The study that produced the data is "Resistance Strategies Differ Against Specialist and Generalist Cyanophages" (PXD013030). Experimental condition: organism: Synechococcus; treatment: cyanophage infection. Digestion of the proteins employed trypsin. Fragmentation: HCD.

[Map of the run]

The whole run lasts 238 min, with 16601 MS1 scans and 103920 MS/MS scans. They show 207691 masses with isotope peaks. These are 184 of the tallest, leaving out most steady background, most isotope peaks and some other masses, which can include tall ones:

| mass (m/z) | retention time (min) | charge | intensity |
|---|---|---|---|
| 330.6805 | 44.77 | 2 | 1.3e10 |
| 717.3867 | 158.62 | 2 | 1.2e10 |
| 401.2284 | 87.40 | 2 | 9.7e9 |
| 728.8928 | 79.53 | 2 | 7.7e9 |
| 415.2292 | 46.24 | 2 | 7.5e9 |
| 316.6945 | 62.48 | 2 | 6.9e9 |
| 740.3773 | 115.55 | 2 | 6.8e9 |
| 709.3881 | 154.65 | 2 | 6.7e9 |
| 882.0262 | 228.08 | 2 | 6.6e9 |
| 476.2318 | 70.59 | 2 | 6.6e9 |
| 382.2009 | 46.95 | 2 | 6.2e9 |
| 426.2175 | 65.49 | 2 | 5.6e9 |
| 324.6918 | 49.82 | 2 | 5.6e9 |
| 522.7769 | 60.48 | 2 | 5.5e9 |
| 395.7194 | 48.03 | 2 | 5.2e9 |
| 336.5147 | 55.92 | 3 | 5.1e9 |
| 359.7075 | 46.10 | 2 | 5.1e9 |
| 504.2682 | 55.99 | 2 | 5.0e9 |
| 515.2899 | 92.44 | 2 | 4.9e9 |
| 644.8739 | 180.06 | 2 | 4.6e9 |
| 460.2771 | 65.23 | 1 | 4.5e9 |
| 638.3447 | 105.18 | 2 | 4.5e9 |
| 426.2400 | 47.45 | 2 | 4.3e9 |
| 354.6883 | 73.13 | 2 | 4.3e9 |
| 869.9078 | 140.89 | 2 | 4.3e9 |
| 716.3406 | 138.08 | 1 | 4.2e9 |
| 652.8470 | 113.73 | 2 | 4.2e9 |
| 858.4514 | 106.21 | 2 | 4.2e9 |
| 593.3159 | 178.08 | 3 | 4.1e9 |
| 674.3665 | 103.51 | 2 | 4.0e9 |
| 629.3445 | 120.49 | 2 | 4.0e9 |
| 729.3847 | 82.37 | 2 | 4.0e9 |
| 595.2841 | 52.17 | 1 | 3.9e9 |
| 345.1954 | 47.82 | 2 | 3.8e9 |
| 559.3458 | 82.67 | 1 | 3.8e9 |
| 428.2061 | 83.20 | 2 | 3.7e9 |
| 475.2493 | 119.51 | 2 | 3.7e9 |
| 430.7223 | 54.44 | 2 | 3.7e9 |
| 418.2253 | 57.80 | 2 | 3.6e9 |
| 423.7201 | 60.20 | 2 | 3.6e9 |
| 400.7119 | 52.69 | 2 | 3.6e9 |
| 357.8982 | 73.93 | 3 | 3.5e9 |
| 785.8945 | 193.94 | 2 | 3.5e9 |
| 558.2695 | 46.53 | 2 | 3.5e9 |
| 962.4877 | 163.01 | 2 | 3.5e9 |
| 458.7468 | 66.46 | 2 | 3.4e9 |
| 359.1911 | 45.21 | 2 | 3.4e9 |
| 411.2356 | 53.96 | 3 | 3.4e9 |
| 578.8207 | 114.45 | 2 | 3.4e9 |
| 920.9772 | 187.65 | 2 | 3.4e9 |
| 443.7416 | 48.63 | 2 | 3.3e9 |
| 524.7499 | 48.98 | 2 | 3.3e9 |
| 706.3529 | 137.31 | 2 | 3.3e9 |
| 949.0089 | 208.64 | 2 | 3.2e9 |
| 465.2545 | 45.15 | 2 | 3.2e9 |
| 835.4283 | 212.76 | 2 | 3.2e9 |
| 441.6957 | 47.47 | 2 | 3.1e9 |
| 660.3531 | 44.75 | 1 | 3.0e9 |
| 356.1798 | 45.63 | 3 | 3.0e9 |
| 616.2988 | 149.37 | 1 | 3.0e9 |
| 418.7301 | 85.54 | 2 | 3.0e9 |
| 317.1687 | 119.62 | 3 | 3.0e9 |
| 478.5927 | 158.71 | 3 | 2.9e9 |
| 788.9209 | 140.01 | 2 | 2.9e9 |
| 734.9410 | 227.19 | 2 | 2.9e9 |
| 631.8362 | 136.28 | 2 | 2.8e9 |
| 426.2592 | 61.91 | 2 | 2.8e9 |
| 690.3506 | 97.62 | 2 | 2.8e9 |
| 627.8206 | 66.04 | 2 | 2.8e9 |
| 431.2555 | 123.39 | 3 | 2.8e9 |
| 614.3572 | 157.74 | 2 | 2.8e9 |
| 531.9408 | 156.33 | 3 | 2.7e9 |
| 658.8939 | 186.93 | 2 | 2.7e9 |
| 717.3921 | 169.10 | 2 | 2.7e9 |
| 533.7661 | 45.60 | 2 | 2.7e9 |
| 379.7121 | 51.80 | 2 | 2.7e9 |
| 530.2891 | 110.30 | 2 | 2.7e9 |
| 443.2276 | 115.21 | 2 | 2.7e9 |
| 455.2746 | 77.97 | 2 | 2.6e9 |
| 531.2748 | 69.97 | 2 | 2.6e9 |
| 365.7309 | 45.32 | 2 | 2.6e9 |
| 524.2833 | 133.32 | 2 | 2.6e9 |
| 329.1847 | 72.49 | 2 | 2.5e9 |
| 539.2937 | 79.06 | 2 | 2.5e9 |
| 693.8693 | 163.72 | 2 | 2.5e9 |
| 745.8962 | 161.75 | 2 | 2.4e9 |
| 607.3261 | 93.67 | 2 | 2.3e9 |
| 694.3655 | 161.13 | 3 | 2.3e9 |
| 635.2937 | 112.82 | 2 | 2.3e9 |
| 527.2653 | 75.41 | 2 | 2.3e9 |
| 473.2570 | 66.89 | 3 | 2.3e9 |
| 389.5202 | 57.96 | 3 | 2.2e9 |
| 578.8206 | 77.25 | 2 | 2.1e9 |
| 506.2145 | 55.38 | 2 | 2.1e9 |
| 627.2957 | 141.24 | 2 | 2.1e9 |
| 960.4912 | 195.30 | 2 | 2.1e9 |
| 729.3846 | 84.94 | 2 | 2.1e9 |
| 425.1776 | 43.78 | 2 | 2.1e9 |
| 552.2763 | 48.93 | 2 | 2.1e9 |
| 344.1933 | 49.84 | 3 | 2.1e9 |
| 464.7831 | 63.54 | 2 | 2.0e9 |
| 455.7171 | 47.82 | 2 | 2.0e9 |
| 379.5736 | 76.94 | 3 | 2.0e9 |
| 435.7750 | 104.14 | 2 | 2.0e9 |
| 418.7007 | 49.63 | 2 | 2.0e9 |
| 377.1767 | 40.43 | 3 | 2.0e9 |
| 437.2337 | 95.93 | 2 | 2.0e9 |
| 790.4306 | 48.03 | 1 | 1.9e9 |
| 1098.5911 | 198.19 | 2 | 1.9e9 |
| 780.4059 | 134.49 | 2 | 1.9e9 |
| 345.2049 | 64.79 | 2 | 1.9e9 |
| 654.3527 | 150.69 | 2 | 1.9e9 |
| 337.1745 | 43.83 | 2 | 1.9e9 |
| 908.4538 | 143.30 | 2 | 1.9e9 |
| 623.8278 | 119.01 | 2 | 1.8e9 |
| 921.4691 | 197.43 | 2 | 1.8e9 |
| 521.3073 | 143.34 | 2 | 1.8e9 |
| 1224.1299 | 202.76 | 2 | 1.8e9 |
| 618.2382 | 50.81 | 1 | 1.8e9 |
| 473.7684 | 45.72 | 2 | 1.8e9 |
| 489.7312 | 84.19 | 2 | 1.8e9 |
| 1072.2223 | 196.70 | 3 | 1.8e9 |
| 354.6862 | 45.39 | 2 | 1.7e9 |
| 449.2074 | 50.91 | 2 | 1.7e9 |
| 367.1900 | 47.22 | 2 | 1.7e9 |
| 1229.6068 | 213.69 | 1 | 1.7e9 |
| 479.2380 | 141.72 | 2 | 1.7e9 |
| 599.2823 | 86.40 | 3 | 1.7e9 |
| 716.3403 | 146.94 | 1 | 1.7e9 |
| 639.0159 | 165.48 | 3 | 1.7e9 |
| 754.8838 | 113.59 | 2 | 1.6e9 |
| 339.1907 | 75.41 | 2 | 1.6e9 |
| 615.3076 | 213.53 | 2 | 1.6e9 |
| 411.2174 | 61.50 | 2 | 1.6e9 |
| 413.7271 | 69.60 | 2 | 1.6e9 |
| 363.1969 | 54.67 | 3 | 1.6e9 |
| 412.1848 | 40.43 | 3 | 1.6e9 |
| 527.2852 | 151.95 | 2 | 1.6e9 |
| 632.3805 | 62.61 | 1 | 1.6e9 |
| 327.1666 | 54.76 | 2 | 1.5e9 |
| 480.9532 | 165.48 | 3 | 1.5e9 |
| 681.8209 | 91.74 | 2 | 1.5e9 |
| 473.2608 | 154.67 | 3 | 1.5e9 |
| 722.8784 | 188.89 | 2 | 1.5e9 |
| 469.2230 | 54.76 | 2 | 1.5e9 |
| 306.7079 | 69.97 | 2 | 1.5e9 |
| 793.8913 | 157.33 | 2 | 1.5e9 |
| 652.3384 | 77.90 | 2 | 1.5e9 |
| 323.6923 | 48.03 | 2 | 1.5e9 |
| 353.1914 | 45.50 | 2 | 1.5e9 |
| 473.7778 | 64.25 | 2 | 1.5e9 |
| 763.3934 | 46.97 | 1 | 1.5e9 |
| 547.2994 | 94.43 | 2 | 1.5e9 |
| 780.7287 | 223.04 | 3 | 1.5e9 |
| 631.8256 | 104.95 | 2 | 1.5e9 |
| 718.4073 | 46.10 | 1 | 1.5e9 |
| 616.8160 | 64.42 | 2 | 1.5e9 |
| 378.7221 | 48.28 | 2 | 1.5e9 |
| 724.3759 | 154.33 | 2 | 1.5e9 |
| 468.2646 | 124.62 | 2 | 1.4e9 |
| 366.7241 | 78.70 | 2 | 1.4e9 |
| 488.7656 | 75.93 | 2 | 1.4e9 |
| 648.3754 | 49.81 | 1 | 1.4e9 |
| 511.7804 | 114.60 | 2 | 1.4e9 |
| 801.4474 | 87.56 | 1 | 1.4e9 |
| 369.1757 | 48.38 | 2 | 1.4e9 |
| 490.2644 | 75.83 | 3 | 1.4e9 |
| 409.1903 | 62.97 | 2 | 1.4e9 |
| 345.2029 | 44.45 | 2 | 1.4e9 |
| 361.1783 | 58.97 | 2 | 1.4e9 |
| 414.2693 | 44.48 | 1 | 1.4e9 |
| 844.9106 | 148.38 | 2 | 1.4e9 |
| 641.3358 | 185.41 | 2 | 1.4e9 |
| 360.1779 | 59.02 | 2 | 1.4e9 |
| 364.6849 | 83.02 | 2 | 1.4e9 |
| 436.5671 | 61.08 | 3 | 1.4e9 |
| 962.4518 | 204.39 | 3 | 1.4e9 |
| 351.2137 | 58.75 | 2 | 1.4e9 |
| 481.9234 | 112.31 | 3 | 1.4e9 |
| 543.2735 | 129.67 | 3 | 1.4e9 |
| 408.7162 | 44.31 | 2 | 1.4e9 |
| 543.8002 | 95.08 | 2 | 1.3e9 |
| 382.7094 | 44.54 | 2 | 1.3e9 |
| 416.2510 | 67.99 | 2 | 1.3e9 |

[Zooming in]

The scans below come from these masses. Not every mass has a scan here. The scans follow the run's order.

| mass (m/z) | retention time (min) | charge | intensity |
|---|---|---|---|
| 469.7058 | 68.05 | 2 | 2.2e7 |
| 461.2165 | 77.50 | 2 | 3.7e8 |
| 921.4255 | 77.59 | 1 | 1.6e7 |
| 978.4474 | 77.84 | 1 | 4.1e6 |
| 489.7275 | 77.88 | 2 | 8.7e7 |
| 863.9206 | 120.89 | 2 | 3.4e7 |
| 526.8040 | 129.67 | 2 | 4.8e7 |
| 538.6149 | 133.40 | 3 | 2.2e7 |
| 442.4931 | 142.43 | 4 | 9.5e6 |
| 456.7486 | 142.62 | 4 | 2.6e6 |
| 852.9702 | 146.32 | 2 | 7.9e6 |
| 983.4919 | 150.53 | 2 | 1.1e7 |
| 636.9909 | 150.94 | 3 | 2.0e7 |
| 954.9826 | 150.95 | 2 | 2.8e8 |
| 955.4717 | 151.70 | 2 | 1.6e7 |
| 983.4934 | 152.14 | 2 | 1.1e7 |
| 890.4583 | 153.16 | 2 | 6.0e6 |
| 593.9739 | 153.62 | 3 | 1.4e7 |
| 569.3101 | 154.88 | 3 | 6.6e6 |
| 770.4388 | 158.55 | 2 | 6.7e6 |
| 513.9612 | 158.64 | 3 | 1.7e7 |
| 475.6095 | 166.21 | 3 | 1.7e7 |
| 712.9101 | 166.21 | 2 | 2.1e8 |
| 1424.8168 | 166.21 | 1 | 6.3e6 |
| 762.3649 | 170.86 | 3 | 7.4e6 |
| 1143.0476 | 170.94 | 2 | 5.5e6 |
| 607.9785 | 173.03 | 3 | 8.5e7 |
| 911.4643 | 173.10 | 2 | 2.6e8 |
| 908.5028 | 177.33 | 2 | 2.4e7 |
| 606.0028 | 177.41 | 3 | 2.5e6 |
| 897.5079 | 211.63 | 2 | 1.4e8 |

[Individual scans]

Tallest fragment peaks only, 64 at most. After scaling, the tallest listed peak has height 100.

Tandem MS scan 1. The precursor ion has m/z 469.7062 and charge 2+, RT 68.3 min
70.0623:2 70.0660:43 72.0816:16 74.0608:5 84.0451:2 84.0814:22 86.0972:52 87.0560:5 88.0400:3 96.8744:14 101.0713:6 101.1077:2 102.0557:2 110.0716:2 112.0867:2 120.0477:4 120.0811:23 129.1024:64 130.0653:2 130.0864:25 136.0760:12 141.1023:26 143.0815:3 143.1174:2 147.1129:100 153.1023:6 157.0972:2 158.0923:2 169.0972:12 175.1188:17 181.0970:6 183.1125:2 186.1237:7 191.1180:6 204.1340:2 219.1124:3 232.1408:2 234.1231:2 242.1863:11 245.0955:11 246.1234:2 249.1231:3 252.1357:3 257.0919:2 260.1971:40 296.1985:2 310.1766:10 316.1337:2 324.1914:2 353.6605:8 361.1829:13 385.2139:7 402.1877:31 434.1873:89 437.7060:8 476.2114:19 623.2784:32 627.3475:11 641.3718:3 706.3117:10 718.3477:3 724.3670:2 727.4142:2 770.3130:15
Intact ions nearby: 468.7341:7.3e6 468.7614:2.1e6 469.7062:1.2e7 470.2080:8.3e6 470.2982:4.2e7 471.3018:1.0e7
First choice: APM(ox)FN(deam)ADR
Probability: 0.99
Other contenders: none in contention
Identified fragments:
175.1188: y1+
361.1829: y3+
476.2114: y4+
623.2784: y5+
770.3130: y6+
434.1873: y7++
169.0972: b2+
316.1337: b3+
158.0923: y1-NH3+
706.3117: y6-CH4SO+
402.1877: y7-CH4SO++
252.1357: b3-CH4SO+
141.1023: a2+
437.7060: parent-CH4SO++
70.0660: P immonium
88.0400: D immonium
112.0867: R-NH3 immonium
120.0811: F immonium

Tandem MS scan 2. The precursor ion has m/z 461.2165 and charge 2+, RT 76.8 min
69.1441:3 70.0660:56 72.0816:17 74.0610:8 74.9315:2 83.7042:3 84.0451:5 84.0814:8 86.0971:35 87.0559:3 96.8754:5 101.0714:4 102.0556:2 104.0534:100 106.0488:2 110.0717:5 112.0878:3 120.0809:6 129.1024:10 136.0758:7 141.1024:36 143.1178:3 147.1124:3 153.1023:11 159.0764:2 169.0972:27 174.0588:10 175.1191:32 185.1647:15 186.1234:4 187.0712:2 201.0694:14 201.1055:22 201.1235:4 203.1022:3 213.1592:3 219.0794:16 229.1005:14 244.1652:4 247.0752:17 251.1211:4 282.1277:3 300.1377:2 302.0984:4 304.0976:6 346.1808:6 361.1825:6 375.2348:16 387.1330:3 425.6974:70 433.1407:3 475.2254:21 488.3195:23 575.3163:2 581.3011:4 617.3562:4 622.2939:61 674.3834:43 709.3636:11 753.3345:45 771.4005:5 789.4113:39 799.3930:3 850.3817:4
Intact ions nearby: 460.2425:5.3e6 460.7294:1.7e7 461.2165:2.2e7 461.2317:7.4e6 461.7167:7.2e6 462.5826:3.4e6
Against scan 1, the neutral mass is about 16.98 Da lighter. Shared peaks include that scan's b2+, y1+ and y3+. Moved by the same mass, divided by the ion's charge: that scan's y6+ to 753.3345, y7++ to 425.6974.
First choice: APMFNADR
Probability: 0.99
Other contenders: none in contention
Identified fragments:
175.1191: y1+
361.1825: y3+
475.2254: y4+
622.2939: y5+
753.3345: y6+
850.3817: y7+
425.6974: y7++
169.0972: b2+
300.1377: b3+
282.1277: b3-H2O+
141.1024: a2+
159.0764: int AD-CO
187.0712: int AD
201.1055: int PM-CO
229.1005: int PM
70.0660: P immonium
87.0559: N immonium
104.0534: M immonium
112.0878: R-NH3 immonium
120.0809: F immonium

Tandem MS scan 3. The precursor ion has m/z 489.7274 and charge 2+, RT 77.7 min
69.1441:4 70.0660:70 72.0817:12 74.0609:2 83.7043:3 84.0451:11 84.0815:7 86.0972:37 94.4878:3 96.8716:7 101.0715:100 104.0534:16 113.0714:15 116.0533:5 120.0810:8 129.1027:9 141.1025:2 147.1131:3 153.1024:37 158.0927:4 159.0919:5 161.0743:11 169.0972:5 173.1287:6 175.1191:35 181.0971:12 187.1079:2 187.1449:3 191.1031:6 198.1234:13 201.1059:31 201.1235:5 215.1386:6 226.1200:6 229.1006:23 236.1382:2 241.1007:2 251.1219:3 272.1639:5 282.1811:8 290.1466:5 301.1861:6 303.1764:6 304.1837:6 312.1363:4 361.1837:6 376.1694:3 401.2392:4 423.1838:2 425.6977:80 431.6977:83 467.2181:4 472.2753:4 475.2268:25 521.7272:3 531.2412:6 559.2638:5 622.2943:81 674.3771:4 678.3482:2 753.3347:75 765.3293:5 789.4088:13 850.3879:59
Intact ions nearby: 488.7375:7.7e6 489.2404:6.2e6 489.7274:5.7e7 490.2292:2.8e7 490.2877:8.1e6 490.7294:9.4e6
Compared with scan 2, the neutral mass is about 57.02 Da heavier. Shared peaks include that scan's y1+, y3+, y4+, y5+, y6+, y7+ and y7++. Shifted by that mass: that scan's b2+ to 226.1200.
First choice: (cam)-APMFNADR
Probability: 0.85
Other contenders: none in contention
Identified fragments:
175.1191: y1+
290.1466: y2+
361.1837: y3+
475.2268: y4+
622.2943: y5+
753.3347: y6+
850.3879: y7+
425.6977: y7++
226.1200: b2+
158.0927: y1-NH3+
101.0715: a1+
198.1234: a2+
201.1059: int PM-CO
229.1006: int PM
376.1694: int PMF
70.0660: P immonium
104.0534: M immonium
120.0810: F immonium

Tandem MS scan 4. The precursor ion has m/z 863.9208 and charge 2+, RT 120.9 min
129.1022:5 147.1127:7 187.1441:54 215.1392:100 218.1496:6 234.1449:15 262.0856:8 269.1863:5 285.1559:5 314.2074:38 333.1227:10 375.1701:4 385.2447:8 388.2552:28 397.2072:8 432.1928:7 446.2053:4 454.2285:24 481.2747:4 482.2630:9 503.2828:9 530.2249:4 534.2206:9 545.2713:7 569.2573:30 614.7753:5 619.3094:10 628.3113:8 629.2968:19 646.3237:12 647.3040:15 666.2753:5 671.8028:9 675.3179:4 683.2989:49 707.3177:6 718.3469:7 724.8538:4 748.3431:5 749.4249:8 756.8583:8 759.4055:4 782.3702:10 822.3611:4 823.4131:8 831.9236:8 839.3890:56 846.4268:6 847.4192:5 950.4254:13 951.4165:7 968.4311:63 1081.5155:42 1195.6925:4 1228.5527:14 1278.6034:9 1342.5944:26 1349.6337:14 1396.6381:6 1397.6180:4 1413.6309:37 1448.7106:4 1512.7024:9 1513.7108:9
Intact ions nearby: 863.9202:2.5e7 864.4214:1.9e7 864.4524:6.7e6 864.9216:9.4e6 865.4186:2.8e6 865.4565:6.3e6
First choice: TLVANM(ox)IEGVNN(deam)GYSK
Probability: 0.99
Other contenders: none in contention
Identified fragments:
147.1127: y1+
234.1449: y2+
397.2072: y3+
454.2285: y4+
569.2573: y5+
683.2989: y6+
782.3702: y7+
839.3890: y8+
968.4311: y9+
1081.5155: y10+
1228.5527: y11+
614.7753: y11++
1342.5944: y12+
671.8028: y12++
1413.6309: y13+
707.3177: y13++
1512.7024: y14+
756.8583: y14++
215.1392: b2+
314.2074: b3+
385.2447: b4+
646.3237: b6+
759.4055: b7+
129.1022: y1-H2O+
666.2753: y6-NH3+
822.3611: y8-NH3+
950.4254: y9-H2O+
1278.6034: y12-CH4SO+
1349.6337: y13-CH4SO+
675.3179: y13-CH4SO++
1448.7106: y14-CH4SO+
724.8538: y14-CH4SO++
748.3431: y14-NH3++
481.2747: b5-H2O+
482.2630: b5-NH3+
628.3113: b6-H2O+
629.2968: b6-NH3+
187.1441: a2+
831.9236: parent-CH4SO++
262.0856: int NM(ox)
285.1559: int VAN
333.1227: int ANM(ox)
375.1701: int NM(ox)I
432.1928: int VANM(ox)
446.2053: int ANM(ox)I
1513.7108: y14+ iso1

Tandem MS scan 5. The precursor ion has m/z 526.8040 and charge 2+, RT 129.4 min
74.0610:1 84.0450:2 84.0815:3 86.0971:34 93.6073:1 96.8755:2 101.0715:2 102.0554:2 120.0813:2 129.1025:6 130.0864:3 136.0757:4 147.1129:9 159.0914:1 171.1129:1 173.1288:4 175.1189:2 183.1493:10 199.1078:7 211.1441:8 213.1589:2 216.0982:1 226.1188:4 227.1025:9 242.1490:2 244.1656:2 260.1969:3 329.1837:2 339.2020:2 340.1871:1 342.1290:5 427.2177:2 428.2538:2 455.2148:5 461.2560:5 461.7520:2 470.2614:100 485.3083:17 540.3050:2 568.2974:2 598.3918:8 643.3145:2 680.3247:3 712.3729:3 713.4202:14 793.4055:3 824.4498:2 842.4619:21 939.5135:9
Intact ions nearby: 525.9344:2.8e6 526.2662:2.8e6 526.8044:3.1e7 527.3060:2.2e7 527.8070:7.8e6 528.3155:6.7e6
First choice: LPEDLPQIK
Probability: 0.99
Other contenders: none in contention
Identified fragments:
147.1129: y1+
260.1969: y2+
485.3083: y4+
598.3918: y5+
713.4202: y6+
842.4619: y7+
939.5135: y8+
470.2614: y8++
211.1441: b2+
340.1871: b3+
455.2148: b4+
568.2974: b5+
793.4055: b7+
129.1025: y1-H2O+
130.0864: y1-NH3+
824.4498: y7-H2O+
461.2560: y8-H2O++
461.7520: y8-NH3++
183.1493: a2+
427.2177: a4+
540.3050: a5+
199.1078: int PE-CO
226.1188: int PQ
227.1025: int PE
242.1490: int QI
339.2020: int LPQ
342.1290: int PED
680.3247: int PEDLPQ
84.0450: E-H2O immonium
84.0815: K-NH3 immonium
86.0971: L/I immonium
101.0715: Q immonium
102.0554: E immonium

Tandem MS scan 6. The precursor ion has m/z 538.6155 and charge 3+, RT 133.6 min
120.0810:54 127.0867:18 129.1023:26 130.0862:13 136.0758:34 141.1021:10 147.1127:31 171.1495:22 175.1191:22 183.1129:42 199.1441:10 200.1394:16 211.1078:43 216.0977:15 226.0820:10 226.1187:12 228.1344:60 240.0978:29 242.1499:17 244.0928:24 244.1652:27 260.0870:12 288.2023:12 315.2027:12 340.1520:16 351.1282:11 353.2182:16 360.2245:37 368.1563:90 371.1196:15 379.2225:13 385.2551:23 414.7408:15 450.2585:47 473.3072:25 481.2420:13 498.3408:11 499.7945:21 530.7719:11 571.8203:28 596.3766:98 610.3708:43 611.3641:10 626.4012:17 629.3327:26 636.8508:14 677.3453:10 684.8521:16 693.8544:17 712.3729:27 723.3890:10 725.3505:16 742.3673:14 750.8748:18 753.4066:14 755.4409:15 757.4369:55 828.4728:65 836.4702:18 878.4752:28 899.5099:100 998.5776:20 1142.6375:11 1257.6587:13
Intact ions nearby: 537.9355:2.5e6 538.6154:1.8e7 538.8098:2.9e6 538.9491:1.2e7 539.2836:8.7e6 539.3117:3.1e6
First choice: LNEDGSVAAFHIGGVK
Probability: 0.99
Other contenders: none in contention
Identified fragments:
147.1127: y1+
360.2245: y4+
473.3072: y5+
610.3708: y6+
757.4369: y7+
379.2225: y7++
828.4728: y8+
414.7408: y8++
899.5099: y9+
450.2585: y9++
998.5776: y10+
499.7945: y10++
1142.6375: y12+
571.8203: y12++
1257.6587: y13+
629.3327: y13++
693.8544: y14++
750.8748: y15++
228.1344: b2+
129.1023: y1-H2O+
130.0862: y1-NH3+
684.8521: y14-H2O++
742.3673: y15-NH3++
211.1078: b2-NH3+
340.1520: b3-NH3+
200.1394: a2+
216.0977: int NE-CO
226.0820: int NE-H2O
242.1499: int VAA
244.0928: int NE
260.0870: int DGS
120.0810: F immonium
Probable co-eluting peptide: LRQGDAAFEQLPIR, 3+, precursor 538.63. Ions: y1+ 175.1191, y2+ 288.2023, y3+ 385.2551, y4+ 498.3408, y5+ 626.4012, b7+ 712.3729, y6+ 755.4409

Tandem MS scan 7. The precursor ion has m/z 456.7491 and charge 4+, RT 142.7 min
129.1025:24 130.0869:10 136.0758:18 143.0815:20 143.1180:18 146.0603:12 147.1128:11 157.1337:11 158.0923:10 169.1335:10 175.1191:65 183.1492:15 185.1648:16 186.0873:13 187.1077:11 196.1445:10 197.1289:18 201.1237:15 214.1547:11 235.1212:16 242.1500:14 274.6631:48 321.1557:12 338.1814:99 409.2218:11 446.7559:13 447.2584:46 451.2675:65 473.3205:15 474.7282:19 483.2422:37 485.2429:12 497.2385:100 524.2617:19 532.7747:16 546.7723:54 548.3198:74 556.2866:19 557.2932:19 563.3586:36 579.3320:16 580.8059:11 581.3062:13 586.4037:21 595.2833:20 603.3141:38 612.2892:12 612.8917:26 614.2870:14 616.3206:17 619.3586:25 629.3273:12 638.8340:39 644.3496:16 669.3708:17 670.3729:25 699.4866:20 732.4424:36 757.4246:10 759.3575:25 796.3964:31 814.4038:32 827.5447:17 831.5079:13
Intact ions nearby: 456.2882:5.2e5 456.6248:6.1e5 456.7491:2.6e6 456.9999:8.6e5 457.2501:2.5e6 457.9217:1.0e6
First choice: (cam)-AFHQAFPHVIAPLYR
Probability: 0.55
Other contenders: AFH(cam)QAFPHVIAPLYR [0.15]
Localization is not certain.
Identified fragments (best match):
175.1191: y1+
338.1814: y2+
451.2675: y3+
548.3198: y4+
274.6631: y4++
619.3586: y5+
732.4424: y6+
831.5079: y7+
612.2892: b5+
759.3575: b6+
497.2385: b8++
546.7723: b9++
603.3141: b10++
638.8340: b11++
158.0923: y1-NH3+
321.1557: y2-NH3+
235.1212: int PH
136.0758: Y immonium

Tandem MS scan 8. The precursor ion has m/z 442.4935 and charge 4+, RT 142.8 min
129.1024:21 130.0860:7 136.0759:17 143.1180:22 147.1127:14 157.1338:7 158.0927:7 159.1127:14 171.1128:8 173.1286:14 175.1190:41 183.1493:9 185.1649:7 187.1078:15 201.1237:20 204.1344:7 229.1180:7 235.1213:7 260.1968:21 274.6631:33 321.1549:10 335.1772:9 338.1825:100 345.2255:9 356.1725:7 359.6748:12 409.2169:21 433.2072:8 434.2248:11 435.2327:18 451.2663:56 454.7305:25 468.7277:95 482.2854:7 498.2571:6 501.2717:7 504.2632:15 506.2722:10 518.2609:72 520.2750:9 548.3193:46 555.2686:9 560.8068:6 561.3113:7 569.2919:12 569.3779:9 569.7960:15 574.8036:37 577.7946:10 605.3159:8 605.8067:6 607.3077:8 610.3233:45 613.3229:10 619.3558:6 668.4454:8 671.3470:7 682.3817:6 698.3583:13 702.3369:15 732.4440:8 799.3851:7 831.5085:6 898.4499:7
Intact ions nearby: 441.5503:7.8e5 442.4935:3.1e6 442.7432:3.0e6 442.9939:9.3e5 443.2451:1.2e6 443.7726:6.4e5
First choice: AFHQAFPHVIAPLYR
Probability: 0.99
Other contenders: none in contention
Identified fragments:
175.1190: y1+
338.1825: y2+
451.2663: y3+
548.3193: y4+
274.6631: y4++
619.3558: y5+
732.4440: y6+
831.5085: y7+
356.1725: b3+
555.2686: b5+
702.3369: b6+
799.3851: b7+
468.7277: b8++
518.2609: b9++
574.8036: b10++
610.3233: b11++
158.0927: y1-NH3+
321.1549: y2-NH3+
235.1213: int PH
136.0759: Y immonium

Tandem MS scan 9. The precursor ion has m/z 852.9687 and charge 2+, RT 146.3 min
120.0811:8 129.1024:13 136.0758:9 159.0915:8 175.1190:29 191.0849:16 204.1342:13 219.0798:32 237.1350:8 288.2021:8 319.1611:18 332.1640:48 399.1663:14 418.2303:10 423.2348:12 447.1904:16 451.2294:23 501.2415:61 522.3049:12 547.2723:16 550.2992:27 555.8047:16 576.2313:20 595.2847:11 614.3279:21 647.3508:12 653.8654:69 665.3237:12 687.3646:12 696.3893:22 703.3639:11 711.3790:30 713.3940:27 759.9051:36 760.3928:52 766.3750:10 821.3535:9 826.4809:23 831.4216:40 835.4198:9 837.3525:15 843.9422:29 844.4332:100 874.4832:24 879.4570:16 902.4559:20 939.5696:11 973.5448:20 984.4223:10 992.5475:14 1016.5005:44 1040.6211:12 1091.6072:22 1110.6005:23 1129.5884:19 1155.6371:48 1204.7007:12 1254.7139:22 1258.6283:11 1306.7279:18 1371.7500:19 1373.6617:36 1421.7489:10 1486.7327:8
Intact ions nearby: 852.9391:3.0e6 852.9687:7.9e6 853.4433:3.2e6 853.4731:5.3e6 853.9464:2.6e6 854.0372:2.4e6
First choice: LAEHVDTLIVIPNDR
Probability: 0.99
Other contenders: none in contention
Identified fragments:
175.1190: y1+
501.2415: y4+
614.3279: y5+
713.3940: y6+
826.4809: y7+
939.5696: y8+
1040.6211: y9+
1155.6371: y10+
1254.7139: y11+
696.3893: y12++
451.2294: b4+
550.2992: b5+
665.3237: b6+
766.3750: b7+
879.4570: b8+
992.5475: b9+
1091.6072: b10+
1204.7007: b11+
423.2348: a4+
522.3049: a5+
Probable co-eluting peptide: M(ox)AIDEINAAGGVEVDGK, 2+, precursor 852.91. Ions: y2+ 204.1342, b2+ 219.0798, y3+ 319.1611, b3+ 332.1640, y4+ 418.2303, b4+ 447.1904, y5+ 547.2723, b5+ 576.2313, y7+ 703.3639, y9+ 831.4216, y10+ 902.4559, y11+ 1016.5005, y12+ 1129.5884, y13+ 1258.6283, y14+ 1373.6617, y15+ 1486.7327

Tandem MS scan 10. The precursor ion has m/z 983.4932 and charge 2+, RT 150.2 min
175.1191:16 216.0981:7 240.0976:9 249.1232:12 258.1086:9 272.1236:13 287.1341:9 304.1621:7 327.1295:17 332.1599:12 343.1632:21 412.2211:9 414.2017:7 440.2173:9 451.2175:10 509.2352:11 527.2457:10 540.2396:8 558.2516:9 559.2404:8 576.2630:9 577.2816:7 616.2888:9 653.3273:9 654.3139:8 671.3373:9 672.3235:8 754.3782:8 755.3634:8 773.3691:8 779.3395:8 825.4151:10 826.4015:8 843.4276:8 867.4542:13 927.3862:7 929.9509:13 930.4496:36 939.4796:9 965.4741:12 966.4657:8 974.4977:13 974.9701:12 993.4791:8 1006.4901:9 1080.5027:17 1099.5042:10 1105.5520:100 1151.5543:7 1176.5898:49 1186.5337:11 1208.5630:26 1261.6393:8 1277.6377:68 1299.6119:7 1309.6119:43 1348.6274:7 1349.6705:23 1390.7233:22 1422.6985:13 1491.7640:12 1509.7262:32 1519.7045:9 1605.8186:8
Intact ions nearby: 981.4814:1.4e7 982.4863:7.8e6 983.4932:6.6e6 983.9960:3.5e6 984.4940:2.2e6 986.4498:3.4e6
First choice: STTANTLTAPYNDLE(cam)AVK
Probability: 0.20
Other contenders: STTANTLTAPYND(cam)LEAVK [0.15]
Localization is not certain.
Identified fragments (best match):
1105.5520: y9+
1176.5898: y10+
1277.6377: y11+
1390.7233: y12+
1491.7640: y13+
1605.8186: y14+
576.2630: b6+
272.1236: b3-H2O+
343.1632: b4-H2O+
558.2516: b6-H2O+
559.2404: b6-NH3+
671.3373: b7-H2O+
672.3235: b7-NH3+
773.3691: b8-NH3+
843.4276: b9-H2O+
974.9701: parent-NH3++
287.1341: int TAN
332.1599: int APY

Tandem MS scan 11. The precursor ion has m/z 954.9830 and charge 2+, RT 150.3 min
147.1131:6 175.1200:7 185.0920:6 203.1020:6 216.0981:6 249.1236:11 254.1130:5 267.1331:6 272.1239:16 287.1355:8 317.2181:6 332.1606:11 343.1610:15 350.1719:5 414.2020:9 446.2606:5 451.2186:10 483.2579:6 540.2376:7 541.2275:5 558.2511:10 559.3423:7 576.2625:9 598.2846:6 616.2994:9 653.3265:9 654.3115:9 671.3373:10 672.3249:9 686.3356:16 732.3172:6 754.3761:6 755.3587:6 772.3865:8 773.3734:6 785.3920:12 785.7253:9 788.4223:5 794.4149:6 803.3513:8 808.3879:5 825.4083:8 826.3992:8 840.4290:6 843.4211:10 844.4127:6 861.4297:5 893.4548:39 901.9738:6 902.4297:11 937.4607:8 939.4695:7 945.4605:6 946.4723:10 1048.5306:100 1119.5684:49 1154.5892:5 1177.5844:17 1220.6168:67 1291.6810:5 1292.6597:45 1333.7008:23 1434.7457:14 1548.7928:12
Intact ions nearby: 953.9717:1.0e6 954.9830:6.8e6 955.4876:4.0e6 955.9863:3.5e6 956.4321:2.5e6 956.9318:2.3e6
First choice: STTANTLTAPYNDLEAVK
Probability: 0.99
Other contenders: none in contention
Identified fragments:
147.1131: y1+
317.2181: y3+
446.2606: y4+
559.3423: y5+
788.4223: y7+
1048.5306: y9+
1119.5684: y10+
1220.6168: y11+
1333.7008: y12+
1434.7457: y13+
1548.7928: y14+
576.2625: b6+
861.4297: b9+
272.1239: b3-H2O+
343.1610: b4-H2O+
558.2511: b6-H2O+
671.3373: b7-H2O+
672.3249: b7-NH3+
772.3865: b8-H2O+
773.3734: b8-NH3+
843.4211: b9-H2O+
844.4127: b9-NH3+
946.4723: parent-NH3++
185.0920: int TT-H2O
203.1020: int TT
216.0981: int NT
287.1355: int TAN
332.1606: int APY
732.3172: int PYNDLE

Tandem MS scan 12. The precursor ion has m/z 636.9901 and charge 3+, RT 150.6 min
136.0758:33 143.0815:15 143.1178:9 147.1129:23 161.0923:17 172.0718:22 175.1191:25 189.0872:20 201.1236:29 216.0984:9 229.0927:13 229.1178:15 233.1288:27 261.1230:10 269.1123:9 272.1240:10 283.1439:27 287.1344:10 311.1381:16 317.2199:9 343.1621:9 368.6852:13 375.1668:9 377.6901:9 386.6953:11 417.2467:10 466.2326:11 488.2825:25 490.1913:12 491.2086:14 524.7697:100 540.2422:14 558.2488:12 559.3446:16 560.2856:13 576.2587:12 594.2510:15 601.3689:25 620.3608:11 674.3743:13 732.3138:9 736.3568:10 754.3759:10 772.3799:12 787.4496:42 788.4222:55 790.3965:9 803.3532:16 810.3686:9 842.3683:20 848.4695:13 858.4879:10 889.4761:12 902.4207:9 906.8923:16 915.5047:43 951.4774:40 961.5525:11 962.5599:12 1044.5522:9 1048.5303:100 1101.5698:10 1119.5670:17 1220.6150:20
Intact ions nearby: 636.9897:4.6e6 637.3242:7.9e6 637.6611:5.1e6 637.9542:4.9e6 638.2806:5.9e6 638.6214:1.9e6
The same neutral mass as scan 11, in a different charge state and at about the same time. The peaks in common include scan 11's b6+, y1+, y3+, y5+, y7+, y9+, y10+ and y11+.
First choice: STTANTLTAPYNDLEAVK
Probability: 0.99
Other contenders: none in contention
Identified fragments:
147.1129: y1+
317.2199: y3+
559.3446: y5+
674.3743: y6+
788.4222: y7+
951.4774: y8+
1048.5303: y9+
524.7697: y9++
1119.5670: y10+
560.2856: y10++
1220.6150: y11+
189.0872: b2+
576.2587: b6+
790.3965: b8+
272.1240: b3-H2O+
343.1621: b4-H2O+
558.2488: b6-H2O+
772.3799: b8-H2O+
161.0923: a2+
201.1236: int DL-CO
216.0984: int NT
229.1178: int DL
233.1288: int PY-CO
261.1230: int PY
287.1344: int TAN
375.1668: int PYN
490.1913: int PYND
136.0758: Y immonium

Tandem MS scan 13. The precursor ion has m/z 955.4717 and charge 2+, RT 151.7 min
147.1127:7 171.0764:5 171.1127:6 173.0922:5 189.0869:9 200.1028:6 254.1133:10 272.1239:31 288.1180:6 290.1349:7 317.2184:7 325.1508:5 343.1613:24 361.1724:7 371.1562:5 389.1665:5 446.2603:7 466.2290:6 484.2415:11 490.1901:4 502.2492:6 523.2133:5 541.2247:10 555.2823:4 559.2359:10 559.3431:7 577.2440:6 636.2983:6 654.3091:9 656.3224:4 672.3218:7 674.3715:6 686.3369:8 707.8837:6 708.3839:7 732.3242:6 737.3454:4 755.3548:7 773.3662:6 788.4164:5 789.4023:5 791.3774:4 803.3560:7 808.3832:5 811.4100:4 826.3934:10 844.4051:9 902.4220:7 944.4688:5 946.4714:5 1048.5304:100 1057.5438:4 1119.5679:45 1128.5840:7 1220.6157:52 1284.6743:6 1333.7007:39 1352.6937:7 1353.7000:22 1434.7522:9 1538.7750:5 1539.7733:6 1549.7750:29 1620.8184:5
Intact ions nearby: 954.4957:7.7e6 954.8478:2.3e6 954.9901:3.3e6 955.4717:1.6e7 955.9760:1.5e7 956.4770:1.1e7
Relative to scan 11, this peptide measures about 0.98 Da heavier. Recurring here: scan 11's y4+, y5+, y7+, y9+, y10+, y11+, y12+ and y13+. Shifted by that mass: scan 11's b6+ to 577.2440, y14+ to 1549.7750.
First choice: STTAN(deam)TLTAPYNDLEAVK
Probability: 0.99
Other contenders: none in contention
Identified fragments:
147.1127: y1+
317.2184: y3+
446.2603: y4+
559.3431: y5+
674.3715: y6+
788.4164: y7+
1048.5304: y9+
1119.5679: y10+
1220.6157: y11+
1333.7007: y12+
1434.7522: y13+
1549.7750: y14+
1620.8184: y15+
189.0869: b2+
290.1349: b3+
361.1724: b4+
577.2440: b6+
791.3774: b8+
171.0764: b2-H2O+
272.1239: b3-H2O+
343.1613: b4-H2O+
559.2359: b6-H2O+
672.3218: b7-H2O+
773.3662: b8-H2O+
844.4051: b9-H2O+
946.4714: parent-H2O++
171.1127: int AV
173.0922: int TA
288.1180: int TAN(deam)
389.1665: int TTAN(deam)
490.1901: int PYND
732.3242: int PYNDLE

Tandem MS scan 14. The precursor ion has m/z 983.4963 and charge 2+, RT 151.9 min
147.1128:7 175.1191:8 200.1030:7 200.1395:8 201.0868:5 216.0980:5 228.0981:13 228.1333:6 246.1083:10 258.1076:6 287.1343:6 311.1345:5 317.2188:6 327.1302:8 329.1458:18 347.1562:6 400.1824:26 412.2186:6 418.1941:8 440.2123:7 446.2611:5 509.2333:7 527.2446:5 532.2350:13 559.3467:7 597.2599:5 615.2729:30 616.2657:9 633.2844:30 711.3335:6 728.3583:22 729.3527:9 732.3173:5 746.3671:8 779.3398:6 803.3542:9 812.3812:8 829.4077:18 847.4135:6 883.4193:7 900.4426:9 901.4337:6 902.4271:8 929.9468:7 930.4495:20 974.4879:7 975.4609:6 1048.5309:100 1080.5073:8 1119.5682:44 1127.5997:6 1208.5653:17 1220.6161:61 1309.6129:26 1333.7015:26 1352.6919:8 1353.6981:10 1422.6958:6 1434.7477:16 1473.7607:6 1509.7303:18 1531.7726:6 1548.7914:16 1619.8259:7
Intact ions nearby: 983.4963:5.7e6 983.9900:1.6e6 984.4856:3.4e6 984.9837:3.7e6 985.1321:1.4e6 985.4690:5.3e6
Compared with scan 11, this peptide measures about 57.03 Da heavier. The peaks in common include scan 11's y4+, y5+, y9+, y10+, y11+, y12+, y13+ and y14+. Moved by the same mass: scan 11's b6+ to 633.2844.
First choice: (cam)-STTANTLTAPYNDLEAVK
Probability: 0.65
Other contenders: none in contention
Identified fragments:
147.1128: y1+
317.2188: y3+
446.2611: y4+
559.3467: y5+
1048.5309: y9+
1119.5682: y10+
1220.6161: y11+
1333.7015: y12+
1434.7477: y13+
1548.7914: y14+
1619.8259: y15+
246.1083: b2+
347.1562: b3+
418.1941: b4+
532.2350: b5+
633.2844: b6+
746.3671: b7+
847.4135: b8+
1531.7726: y14-NH3+
228.0981: b2-H2O+
329.1458: b3-H2O+
400.1824: b4-H2O+
615.2729: b6-H2O+
728.3583: b7-H2O+
829.4077: b8-H2O+
900.4426: b9-H2O+
901.4337: b9-NH3+
974.4879: parent-H2O++
201.0868: int EA
216.0980: int NT
287.1343: int TAN
732.3173: int PYNDLE

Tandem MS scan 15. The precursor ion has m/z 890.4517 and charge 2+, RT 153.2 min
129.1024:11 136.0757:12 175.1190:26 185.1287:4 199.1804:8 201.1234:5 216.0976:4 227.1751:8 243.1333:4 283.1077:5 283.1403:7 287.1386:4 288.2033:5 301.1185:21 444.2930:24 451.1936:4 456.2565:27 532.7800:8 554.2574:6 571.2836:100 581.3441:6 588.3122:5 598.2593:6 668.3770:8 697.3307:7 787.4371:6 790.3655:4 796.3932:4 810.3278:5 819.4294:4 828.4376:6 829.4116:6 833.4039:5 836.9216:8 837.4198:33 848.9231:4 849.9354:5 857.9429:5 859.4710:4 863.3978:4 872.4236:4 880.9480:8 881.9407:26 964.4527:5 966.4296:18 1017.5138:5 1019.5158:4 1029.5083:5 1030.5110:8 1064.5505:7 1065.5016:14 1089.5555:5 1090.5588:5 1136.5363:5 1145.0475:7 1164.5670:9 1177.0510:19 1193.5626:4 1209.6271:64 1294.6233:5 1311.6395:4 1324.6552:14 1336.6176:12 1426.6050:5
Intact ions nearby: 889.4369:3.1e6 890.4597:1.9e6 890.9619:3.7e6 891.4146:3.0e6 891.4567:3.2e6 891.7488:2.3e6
First choice: RAIDDPQYVYDAVVR
Probability: 0.90
Other contenders: none in contention
Identified fragments:
175.1190: y1+
444.2930: y4+
1209.6271: y10+
1324.6552: y11+
456.2565: b4+
571.2836: b5+
796.3932: b7+
1336.6176: b11+
554.2574: b5-NH3+
881.9407: parent-NH3++
185.1287: int AI
136.0757: Y immonium

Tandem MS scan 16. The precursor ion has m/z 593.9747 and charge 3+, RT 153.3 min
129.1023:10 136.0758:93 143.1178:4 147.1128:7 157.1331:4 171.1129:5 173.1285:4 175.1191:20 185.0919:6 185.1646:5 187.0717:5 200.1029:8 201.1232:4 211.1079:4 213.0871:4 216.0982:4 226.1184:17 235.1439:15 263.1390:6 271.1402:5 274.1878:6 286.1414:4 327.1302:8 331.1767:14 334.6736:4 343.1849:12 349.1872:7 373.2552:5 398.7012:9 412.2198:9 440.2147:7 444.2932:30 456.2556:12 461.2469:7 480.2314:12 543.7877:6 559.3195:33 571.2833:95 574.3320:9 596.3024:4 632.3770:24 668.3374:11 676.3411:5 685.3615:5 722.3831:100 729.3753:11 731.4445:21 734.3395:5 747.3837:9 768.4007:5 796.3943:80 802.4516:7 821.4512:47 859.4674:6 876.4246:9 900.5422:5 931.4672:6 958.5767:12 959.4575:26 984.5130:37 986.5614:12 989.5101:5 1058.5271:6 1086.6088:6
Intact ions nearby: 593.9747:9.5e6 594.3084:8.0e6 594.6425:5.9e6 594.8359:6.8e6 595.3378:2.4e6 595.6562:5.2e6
Same neutral mass as scan 15, in a different charge state and at about the same time. Recurring here: scan 15's b4+, b5+, b7+, y1+ and y4+.
First choice: RAIDDPQYVYDAVVR
Probability: 0.99
Other contenders: none in contention
Identified fragments:
175.1191: y1+
274.1878: y2+
373.2552: y3+
444.2932: y4+
559.3195: y5+
722.3831: y6+
821.4512: y7+
984.5130: y8+
456.2556: b4+
571.2833: b5+
668.3374: b6+
334.6736: b6++
796.3943: b7+
398.7012: b7++
959.4575: b8+
480.2314: b8++
1058.5271: b9+
768.4007: a7+
931.4672: a8+
143.1178: int AV-CO
171.1129: int AV
185.0919: int DP-CO
187.0717: int DA
213.0871: int DP
226.1184: int PQ
235.1439: int YV-CO
263.1390: int YV
286.1414: int DAV
136.0758: Y immonium

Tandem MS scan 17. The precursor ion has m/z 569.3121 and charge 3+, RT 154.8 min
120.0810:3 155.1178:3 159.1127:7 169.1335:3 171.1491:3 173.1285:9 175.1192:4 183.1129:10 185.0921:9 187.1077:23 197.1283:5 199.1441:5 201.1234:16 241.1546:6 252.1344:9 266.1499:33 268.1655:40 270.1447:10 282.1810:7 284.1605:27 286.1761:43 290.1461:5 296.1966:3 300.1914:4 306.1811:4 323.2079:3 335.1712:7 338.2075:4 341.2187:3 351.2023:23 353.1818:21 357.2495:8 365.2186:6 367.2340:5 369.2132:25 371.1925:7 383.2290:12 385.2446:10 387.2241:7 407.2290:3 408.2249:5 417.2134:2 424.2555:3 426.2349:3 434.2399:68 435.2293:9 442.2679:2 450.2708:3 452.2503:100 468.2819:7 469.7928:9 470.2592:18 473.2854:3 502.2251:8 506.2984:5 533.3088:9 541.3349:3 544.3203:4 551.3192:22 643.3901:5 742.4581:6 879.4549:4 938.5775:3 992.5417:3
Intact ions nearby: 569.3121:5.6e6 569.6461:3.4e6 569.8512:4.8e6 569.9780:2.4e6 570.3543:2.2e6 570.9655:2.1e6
First choice: unassigned

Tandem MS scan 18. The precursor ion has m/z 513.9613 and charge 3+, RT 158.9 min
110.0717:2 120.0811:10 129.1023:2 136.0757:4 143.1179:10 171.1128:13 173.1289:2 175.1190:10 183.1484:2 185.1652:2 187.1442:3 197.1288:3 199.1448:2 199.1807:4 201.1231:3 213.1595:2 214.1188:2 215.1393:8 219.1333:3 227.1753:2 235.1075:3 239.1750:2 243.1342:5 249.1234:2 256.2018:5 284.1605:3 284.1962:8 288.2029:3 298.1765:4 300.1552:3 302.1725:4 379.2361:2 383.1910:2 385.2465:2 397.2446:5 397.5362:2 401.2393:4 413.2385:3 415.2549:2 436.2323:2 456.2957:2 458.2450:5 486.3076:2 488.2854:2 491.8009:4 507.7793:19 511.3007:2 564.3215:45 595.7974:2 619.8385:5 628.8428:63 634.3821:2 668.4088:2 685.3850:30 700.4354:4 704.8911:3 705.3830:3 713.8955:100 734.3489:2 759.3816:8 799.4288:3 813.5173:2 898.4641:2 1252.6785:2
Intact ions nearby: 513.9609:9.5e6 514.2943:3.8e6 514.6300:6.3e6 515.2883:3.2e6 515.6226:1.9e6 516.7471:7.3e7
First choice: LGLELVRPNLMER
Probability: 0.99
Other contenders: none in contention
Identified fragments:
175.1190: y1+
759.3816: y6+
458.2450: y7++
507.7793: y8++
564.3215: y9++
628.8428: y10++
685.3850: y11++
713.8955: y12++
171.1128: b2+
284.1962: b3+
413.2385: b4+
898.4641: y7-NH3+
619.8385: y10-H2O++
704.8911: y12-H2O++
705.3830: y12-NH3++
488.2854: b9-NH3++
143.1179: a2+
256.2018: a3+
385.2465: a4+
185.1652: int LV-CO
213.1595: int LV
215.1393: int LE-CO
243.1342: int LE
300.1552: int GLE

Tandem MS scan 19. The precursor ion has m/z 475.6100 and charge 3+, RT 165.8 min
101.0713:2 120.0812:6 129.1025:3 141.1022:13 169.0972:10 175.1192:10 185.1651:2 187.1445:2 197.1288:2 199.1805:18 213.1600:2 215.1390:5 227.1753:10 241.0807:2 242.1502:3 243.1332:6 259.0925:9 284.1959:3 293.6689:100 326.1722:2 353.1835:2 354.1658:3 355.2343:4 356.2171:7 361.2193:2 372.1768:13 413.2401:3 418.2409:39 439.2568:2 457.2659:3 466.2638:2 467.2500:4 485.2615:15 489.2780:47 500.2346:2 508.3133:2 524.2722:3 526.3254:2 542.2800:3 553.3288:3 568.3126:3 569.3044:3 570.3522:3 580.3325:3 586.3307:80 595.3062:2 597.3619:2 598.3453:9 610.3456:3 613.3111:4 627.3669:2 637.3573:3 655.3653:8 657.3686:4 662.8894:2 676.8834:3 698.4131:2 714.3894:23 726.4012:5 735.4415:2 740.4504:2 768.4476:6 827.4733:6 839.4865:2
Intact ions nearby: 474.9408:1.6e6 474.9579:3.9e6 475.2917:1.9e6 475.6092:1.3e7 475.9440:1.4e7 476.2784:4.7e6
First choice: LLEEILGAPAGSVR
Probability: 0.99
Other contenders: none in contention
Identified fragments:
175.1192: y1+
361.2193: y3+
418.2409: y4+
489.2780: y5+
586.3307: y6+
293.6689: y6++
657.3686: y7+
714.3894: y8+
827.4733: y9+
227.1753: b2+
356.2171: b3+
485.2615: b4+
598.3453: b5+
768.4476: b7+
839.4865: b8+
569.3044: y6-NH3+
467.2500: b4-H2O+
580.3325: b5-H2O+
199.1805: a2+
457.2659: a4+
570.3522: a5+
740.4504: a7+
141.1022: int AP-CO
169.0972: int AP
215.1390: int LE-CO
241.0807: int EE-H2O
242.1502: int LGA
243.1332: int LE
259.0925: int EE
284.1959: int ILG
354.1658: int LEE-H2O
355.2343: int ILGA
372.1768: int LEE
413.2401: int EILG

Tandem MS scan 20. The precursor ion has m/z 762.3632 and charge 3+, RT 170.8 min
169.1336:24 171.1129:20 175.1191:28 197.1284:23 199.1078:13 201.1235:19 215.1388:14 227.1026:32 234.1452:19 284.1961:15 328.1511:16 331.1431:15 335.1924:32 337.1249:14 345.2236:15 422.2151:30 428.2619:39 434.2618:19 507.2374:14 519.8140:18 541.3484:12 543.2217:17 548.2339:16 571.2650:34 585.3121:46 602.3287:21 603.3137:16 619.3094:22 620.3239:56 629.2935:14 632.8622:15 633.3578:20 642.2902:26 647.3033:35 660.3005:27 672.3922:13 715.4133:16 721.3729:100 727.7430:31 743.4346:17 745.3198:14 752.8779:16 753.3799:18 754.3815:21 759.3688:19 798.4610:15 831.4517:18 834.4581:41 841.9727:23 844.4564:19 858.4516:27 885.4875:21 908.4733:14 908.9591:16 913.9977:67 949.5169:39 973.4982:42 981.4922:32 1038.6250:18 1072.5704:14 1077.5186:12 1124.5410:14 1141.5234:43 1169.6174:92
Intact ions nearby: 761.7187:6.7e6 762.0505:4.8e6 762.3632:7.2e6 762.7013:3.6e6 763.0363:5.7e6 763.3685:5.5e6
First choice: VAC(cam)ETVVNTGLC(cam)M(ox)ITGEVTSK
Probability: 0.99
Other contenders: none in contention
Identified fragments:
234.1452: y2+
335.1924: y3+
434.2618: y4+
620.3239: y6+
721.3729: y7+
834.4581: y8+
981.4922: y9+
1141.5234: y10+
571.2650: y10++
171.1129: b2+
331.1431: b3+
660.3005: b6+
759.3688: b7+
1077.5186: y10-CH4SO+
543.2217: b5-H2O+
642.2902: b6-H2O+

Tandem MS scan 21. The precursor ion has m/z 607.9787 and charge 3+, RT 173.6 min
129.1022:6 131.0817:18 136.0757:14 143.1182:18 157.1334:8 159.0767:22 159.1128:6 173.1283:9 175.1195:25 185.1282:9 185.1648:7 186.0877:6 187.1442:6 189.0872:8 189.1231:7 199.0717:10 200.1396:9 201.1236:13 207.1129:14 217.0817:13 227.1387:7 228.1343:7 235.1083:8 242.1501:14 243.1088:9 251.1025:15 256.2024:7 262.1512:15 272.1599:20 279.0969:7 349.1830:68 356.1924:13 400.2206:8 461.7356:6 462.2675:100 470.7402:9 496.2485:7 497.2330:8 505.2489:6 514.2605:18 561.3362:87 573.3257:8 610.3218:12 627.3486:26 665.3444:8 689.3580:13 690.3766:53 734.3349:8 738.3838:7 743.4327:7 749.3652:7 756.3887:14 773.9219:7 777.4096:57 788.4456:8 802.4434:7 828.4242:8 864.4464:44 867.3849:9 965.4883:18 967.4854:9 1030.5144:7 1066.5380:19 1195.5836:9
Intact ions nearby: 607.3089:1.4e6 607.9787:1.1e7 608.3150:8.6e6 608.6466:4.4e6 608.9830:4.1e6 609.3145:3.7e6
First choice: SAIQNIETTSSEVLSSR
Probability: 0.99
Other contenders: none in contention
Identified fragments:
175.1195: y1+
262.1512: y2+
349.1830: y3+
462.2675: y4+
561.3362: y5+
690.3766: y6+
777.4096: y7+
864.4464: y8+
965.4883: y9+
1066.5380: y10+
1195.5836: y11+
159.0767: b2+
272.1599: b3+
400.2206: b4+
514.2605: b5+
627.3486: b6+
756.3887: b7+
496.2485: b5-H2O+
497.2330: b5-NH3+
610.3218: b6-NH3+
738.3838: b7-H2O+
131.0817: a2+
157.1334: int AI-CO
173.1283: int LS-CO
185.1282: int AI
189.0872: int TS
199.0717: int SE-H2O
200.1396: int NI-CO
201.1236: int LS
217.0817: int SE
228.1343: int NI
242.1501: int IQ
243.1088: int QN
356.1924: int IQN

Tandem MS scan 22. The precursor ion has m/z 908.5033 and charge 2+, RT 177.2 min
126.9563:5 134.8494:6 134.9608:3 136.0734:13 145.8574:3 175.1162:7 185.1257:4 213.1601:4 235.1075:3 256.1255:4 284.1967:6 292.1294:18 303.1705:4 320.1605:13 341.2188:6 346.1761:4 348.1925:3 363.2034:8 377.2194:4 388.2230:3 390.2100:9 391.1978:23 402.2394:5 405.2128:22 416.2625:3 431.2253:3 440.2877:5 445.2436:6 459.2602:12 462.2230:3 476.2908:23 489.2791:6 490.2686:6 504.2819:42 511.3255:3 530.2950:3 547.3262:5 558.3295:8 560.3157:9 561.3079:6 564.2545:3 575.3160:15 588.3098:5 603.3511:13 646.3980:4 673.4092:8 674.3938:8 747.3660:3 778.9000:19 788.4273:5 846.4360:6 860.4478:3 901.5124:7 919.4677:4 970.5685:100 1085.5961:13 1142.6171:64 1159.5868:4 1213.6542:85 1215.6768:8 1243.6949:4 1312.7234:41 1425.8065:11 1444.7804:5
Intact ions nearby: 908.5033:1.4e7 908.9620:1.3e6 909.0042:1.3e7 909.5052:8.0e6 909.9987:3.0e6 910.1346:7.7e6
First choice: VGYALVAGDPSILAVNTR
Probability: 0.99
Other contenders: none in contention
Identified fragments:
175.1162: y1+
390.2100: y3+
489.2791: y4+
560.3157: y5+
970.5685: y9+
1085.5961: y10+
1142.6171: y11+
1213.6542: y12+
1312.7234: y13+
1425.8065: y14+
320.1605: b3+
391.1978: b4+
504.2819: b5+
603.3511: b6+
674.3938: b7+
846.4360: b9+
363.2034: a4+
476.2908: a5+
213.1601: int LV
235.1075: int YA
284.1967: int ALV
292.1294: int GYA
341.2188: int LVAG
348.1925: int YAL
405.2128: int GYAL
136.0734: Y immonium

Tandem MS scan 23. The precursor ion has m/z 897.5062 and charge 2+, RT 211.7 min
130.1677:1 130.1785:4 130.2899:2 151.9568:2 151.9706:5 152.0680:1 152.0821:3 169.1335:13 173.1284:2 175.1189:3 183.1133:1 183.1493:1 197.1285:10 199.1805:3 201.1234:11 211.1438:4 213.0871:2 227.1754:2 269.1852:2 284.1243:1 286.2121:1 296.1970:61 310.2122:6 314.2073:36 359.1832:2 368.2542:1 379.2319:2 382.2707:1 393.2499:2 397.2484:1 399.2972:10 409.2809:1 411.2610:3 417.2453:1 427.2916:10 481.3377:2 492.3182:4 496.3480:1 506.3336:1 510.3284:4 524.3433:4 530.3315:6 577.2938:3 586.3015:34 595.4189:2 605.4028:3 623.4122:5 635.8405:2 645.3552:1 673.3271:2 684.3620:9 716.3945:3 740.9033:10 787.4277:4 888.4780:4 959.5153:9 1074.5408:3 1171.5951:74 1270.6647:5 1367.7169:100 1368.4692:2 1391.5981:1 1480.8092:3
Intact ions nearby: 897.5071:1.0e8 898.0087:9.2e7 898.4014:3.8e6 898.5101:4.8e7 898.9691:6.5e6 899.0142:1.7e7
First choice: LSILPVPDATAADLLER
Probability: 0.99
Other contenders: none in contention
Identified fragments:
175.1189: y1+
417.2453: y3+
530.3315: y4+
645.3552: y5+
716.3945: y6+
787.4277: y7+
888.4780: y8+
959.5153: y9+
1074.5408: y10+
1171.5951: y11+
586.3015: y11++
1270.6647: y12+
635.8405: y12++
1367.7169: y13+
684.3620: y13++
1480.8092: y14+
740.9033: y14++
201.1234: b2+
314.2073: b3+
427.2916: b4+
524.3433: b5+
623.4122: b6+
577.2938: y11-H2O++
183.1133: b2-H2O+
296.1970: b3-H2O+
409.2809: b4-H2O+
506.3336: b5-H2O+
605.4028: b6-H2O+
173.1284: a2+
286.2121: a3+
399.2972: a4+
496.3480: a5+
595.4189: a6+
169.1335: int PV-CO
183.1493: int LP-CO
197.1285: int PV
199.1805: int IL-CO
211.1438: int LP
213.0871: int PD
227.1754: int IL
284.1243: int PDA
310.2122: int LPV
411.2610: int SILP

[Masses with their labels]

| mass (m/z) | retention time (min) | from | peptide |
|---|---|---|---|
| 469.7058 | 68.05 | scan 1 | APM(ox)FN(deam)ADR |
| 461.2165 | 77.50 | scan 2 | APMFNADR |
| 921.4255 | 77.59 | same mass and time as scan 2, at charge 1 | APMFNADR |
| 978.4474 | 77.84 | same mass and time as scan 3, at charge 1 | (cam)-APMFNADR |
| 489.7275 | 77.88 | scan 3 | (cam)-APMFNADR |
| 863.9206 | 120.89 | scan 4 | TLVANM(ox)IEGVNN(deam)GYSK |
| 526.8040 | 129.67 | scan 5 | LPEDLPQIK |
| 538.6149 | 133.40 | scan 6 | LNEDGSVAAFHIGGVK |
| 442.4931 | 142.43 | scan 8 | AFHQAFPHVIAPLYR |
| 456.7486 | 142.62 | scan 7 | (cam)-AFHQAFPHVIAPLYR (uncertain) |
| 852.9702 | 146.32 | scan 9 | LAEHVDTLIVIPNDR |
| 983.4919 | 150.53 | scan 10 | STTANTLTAPYNDLE(cam)AVK (only a guess) |
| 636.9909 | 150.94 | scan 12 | STTANTLTAPYNDLEAVK |
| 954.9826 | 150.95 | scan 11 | STTANTLTAPYNDLEAVK |
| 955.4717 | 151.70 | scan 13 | STTAN(deam)TLTAPYNDLEAVK |
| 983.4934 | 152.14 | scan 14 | (cam)-STTANTLTAPYNDLEAVK (uncertain) |
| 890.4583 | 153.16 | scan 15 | RAIDDPQYVYDAVVR |
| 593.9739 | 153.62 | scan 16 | RAIDDPQYVYDAVVR |
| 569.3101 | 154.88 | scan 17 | unknown |
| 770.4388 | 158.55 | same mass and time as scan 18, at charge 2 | LGLELVRPNLMER |
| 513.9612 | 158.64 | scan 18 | LGLELVRPNLMER |
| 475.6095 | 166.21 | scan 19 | LLEEILGAPAGSVR |
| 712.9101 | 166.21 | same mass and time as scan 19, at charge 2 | LLEEILGAPAGSVR |
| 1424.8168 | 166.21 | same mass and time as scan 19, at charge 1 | LLEEILGAPAGSVR |
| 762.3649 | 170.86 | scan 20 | VAC(cam)ETVVNTGLC(cam)M(ox)ITGEVTSK |
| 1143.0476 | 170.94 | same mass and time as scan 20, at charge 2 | VAC(cam)ETVVNTGLC(cam)M(ox)ITGEVTSK |
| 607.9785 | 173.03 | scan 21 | SAIQNIETTSSEVLSSR |
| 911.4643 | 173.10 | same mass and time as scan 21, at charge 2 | SAIQNIETTSSEVLSSR |
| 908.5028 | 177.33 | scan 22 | VGYALVAGDPSILAVNTR |
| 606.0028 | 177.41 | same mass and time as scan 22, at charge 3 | VGYALVAGDPSILAVNTR |
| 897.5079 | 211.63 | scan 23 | LSILPVPDATAADLLER |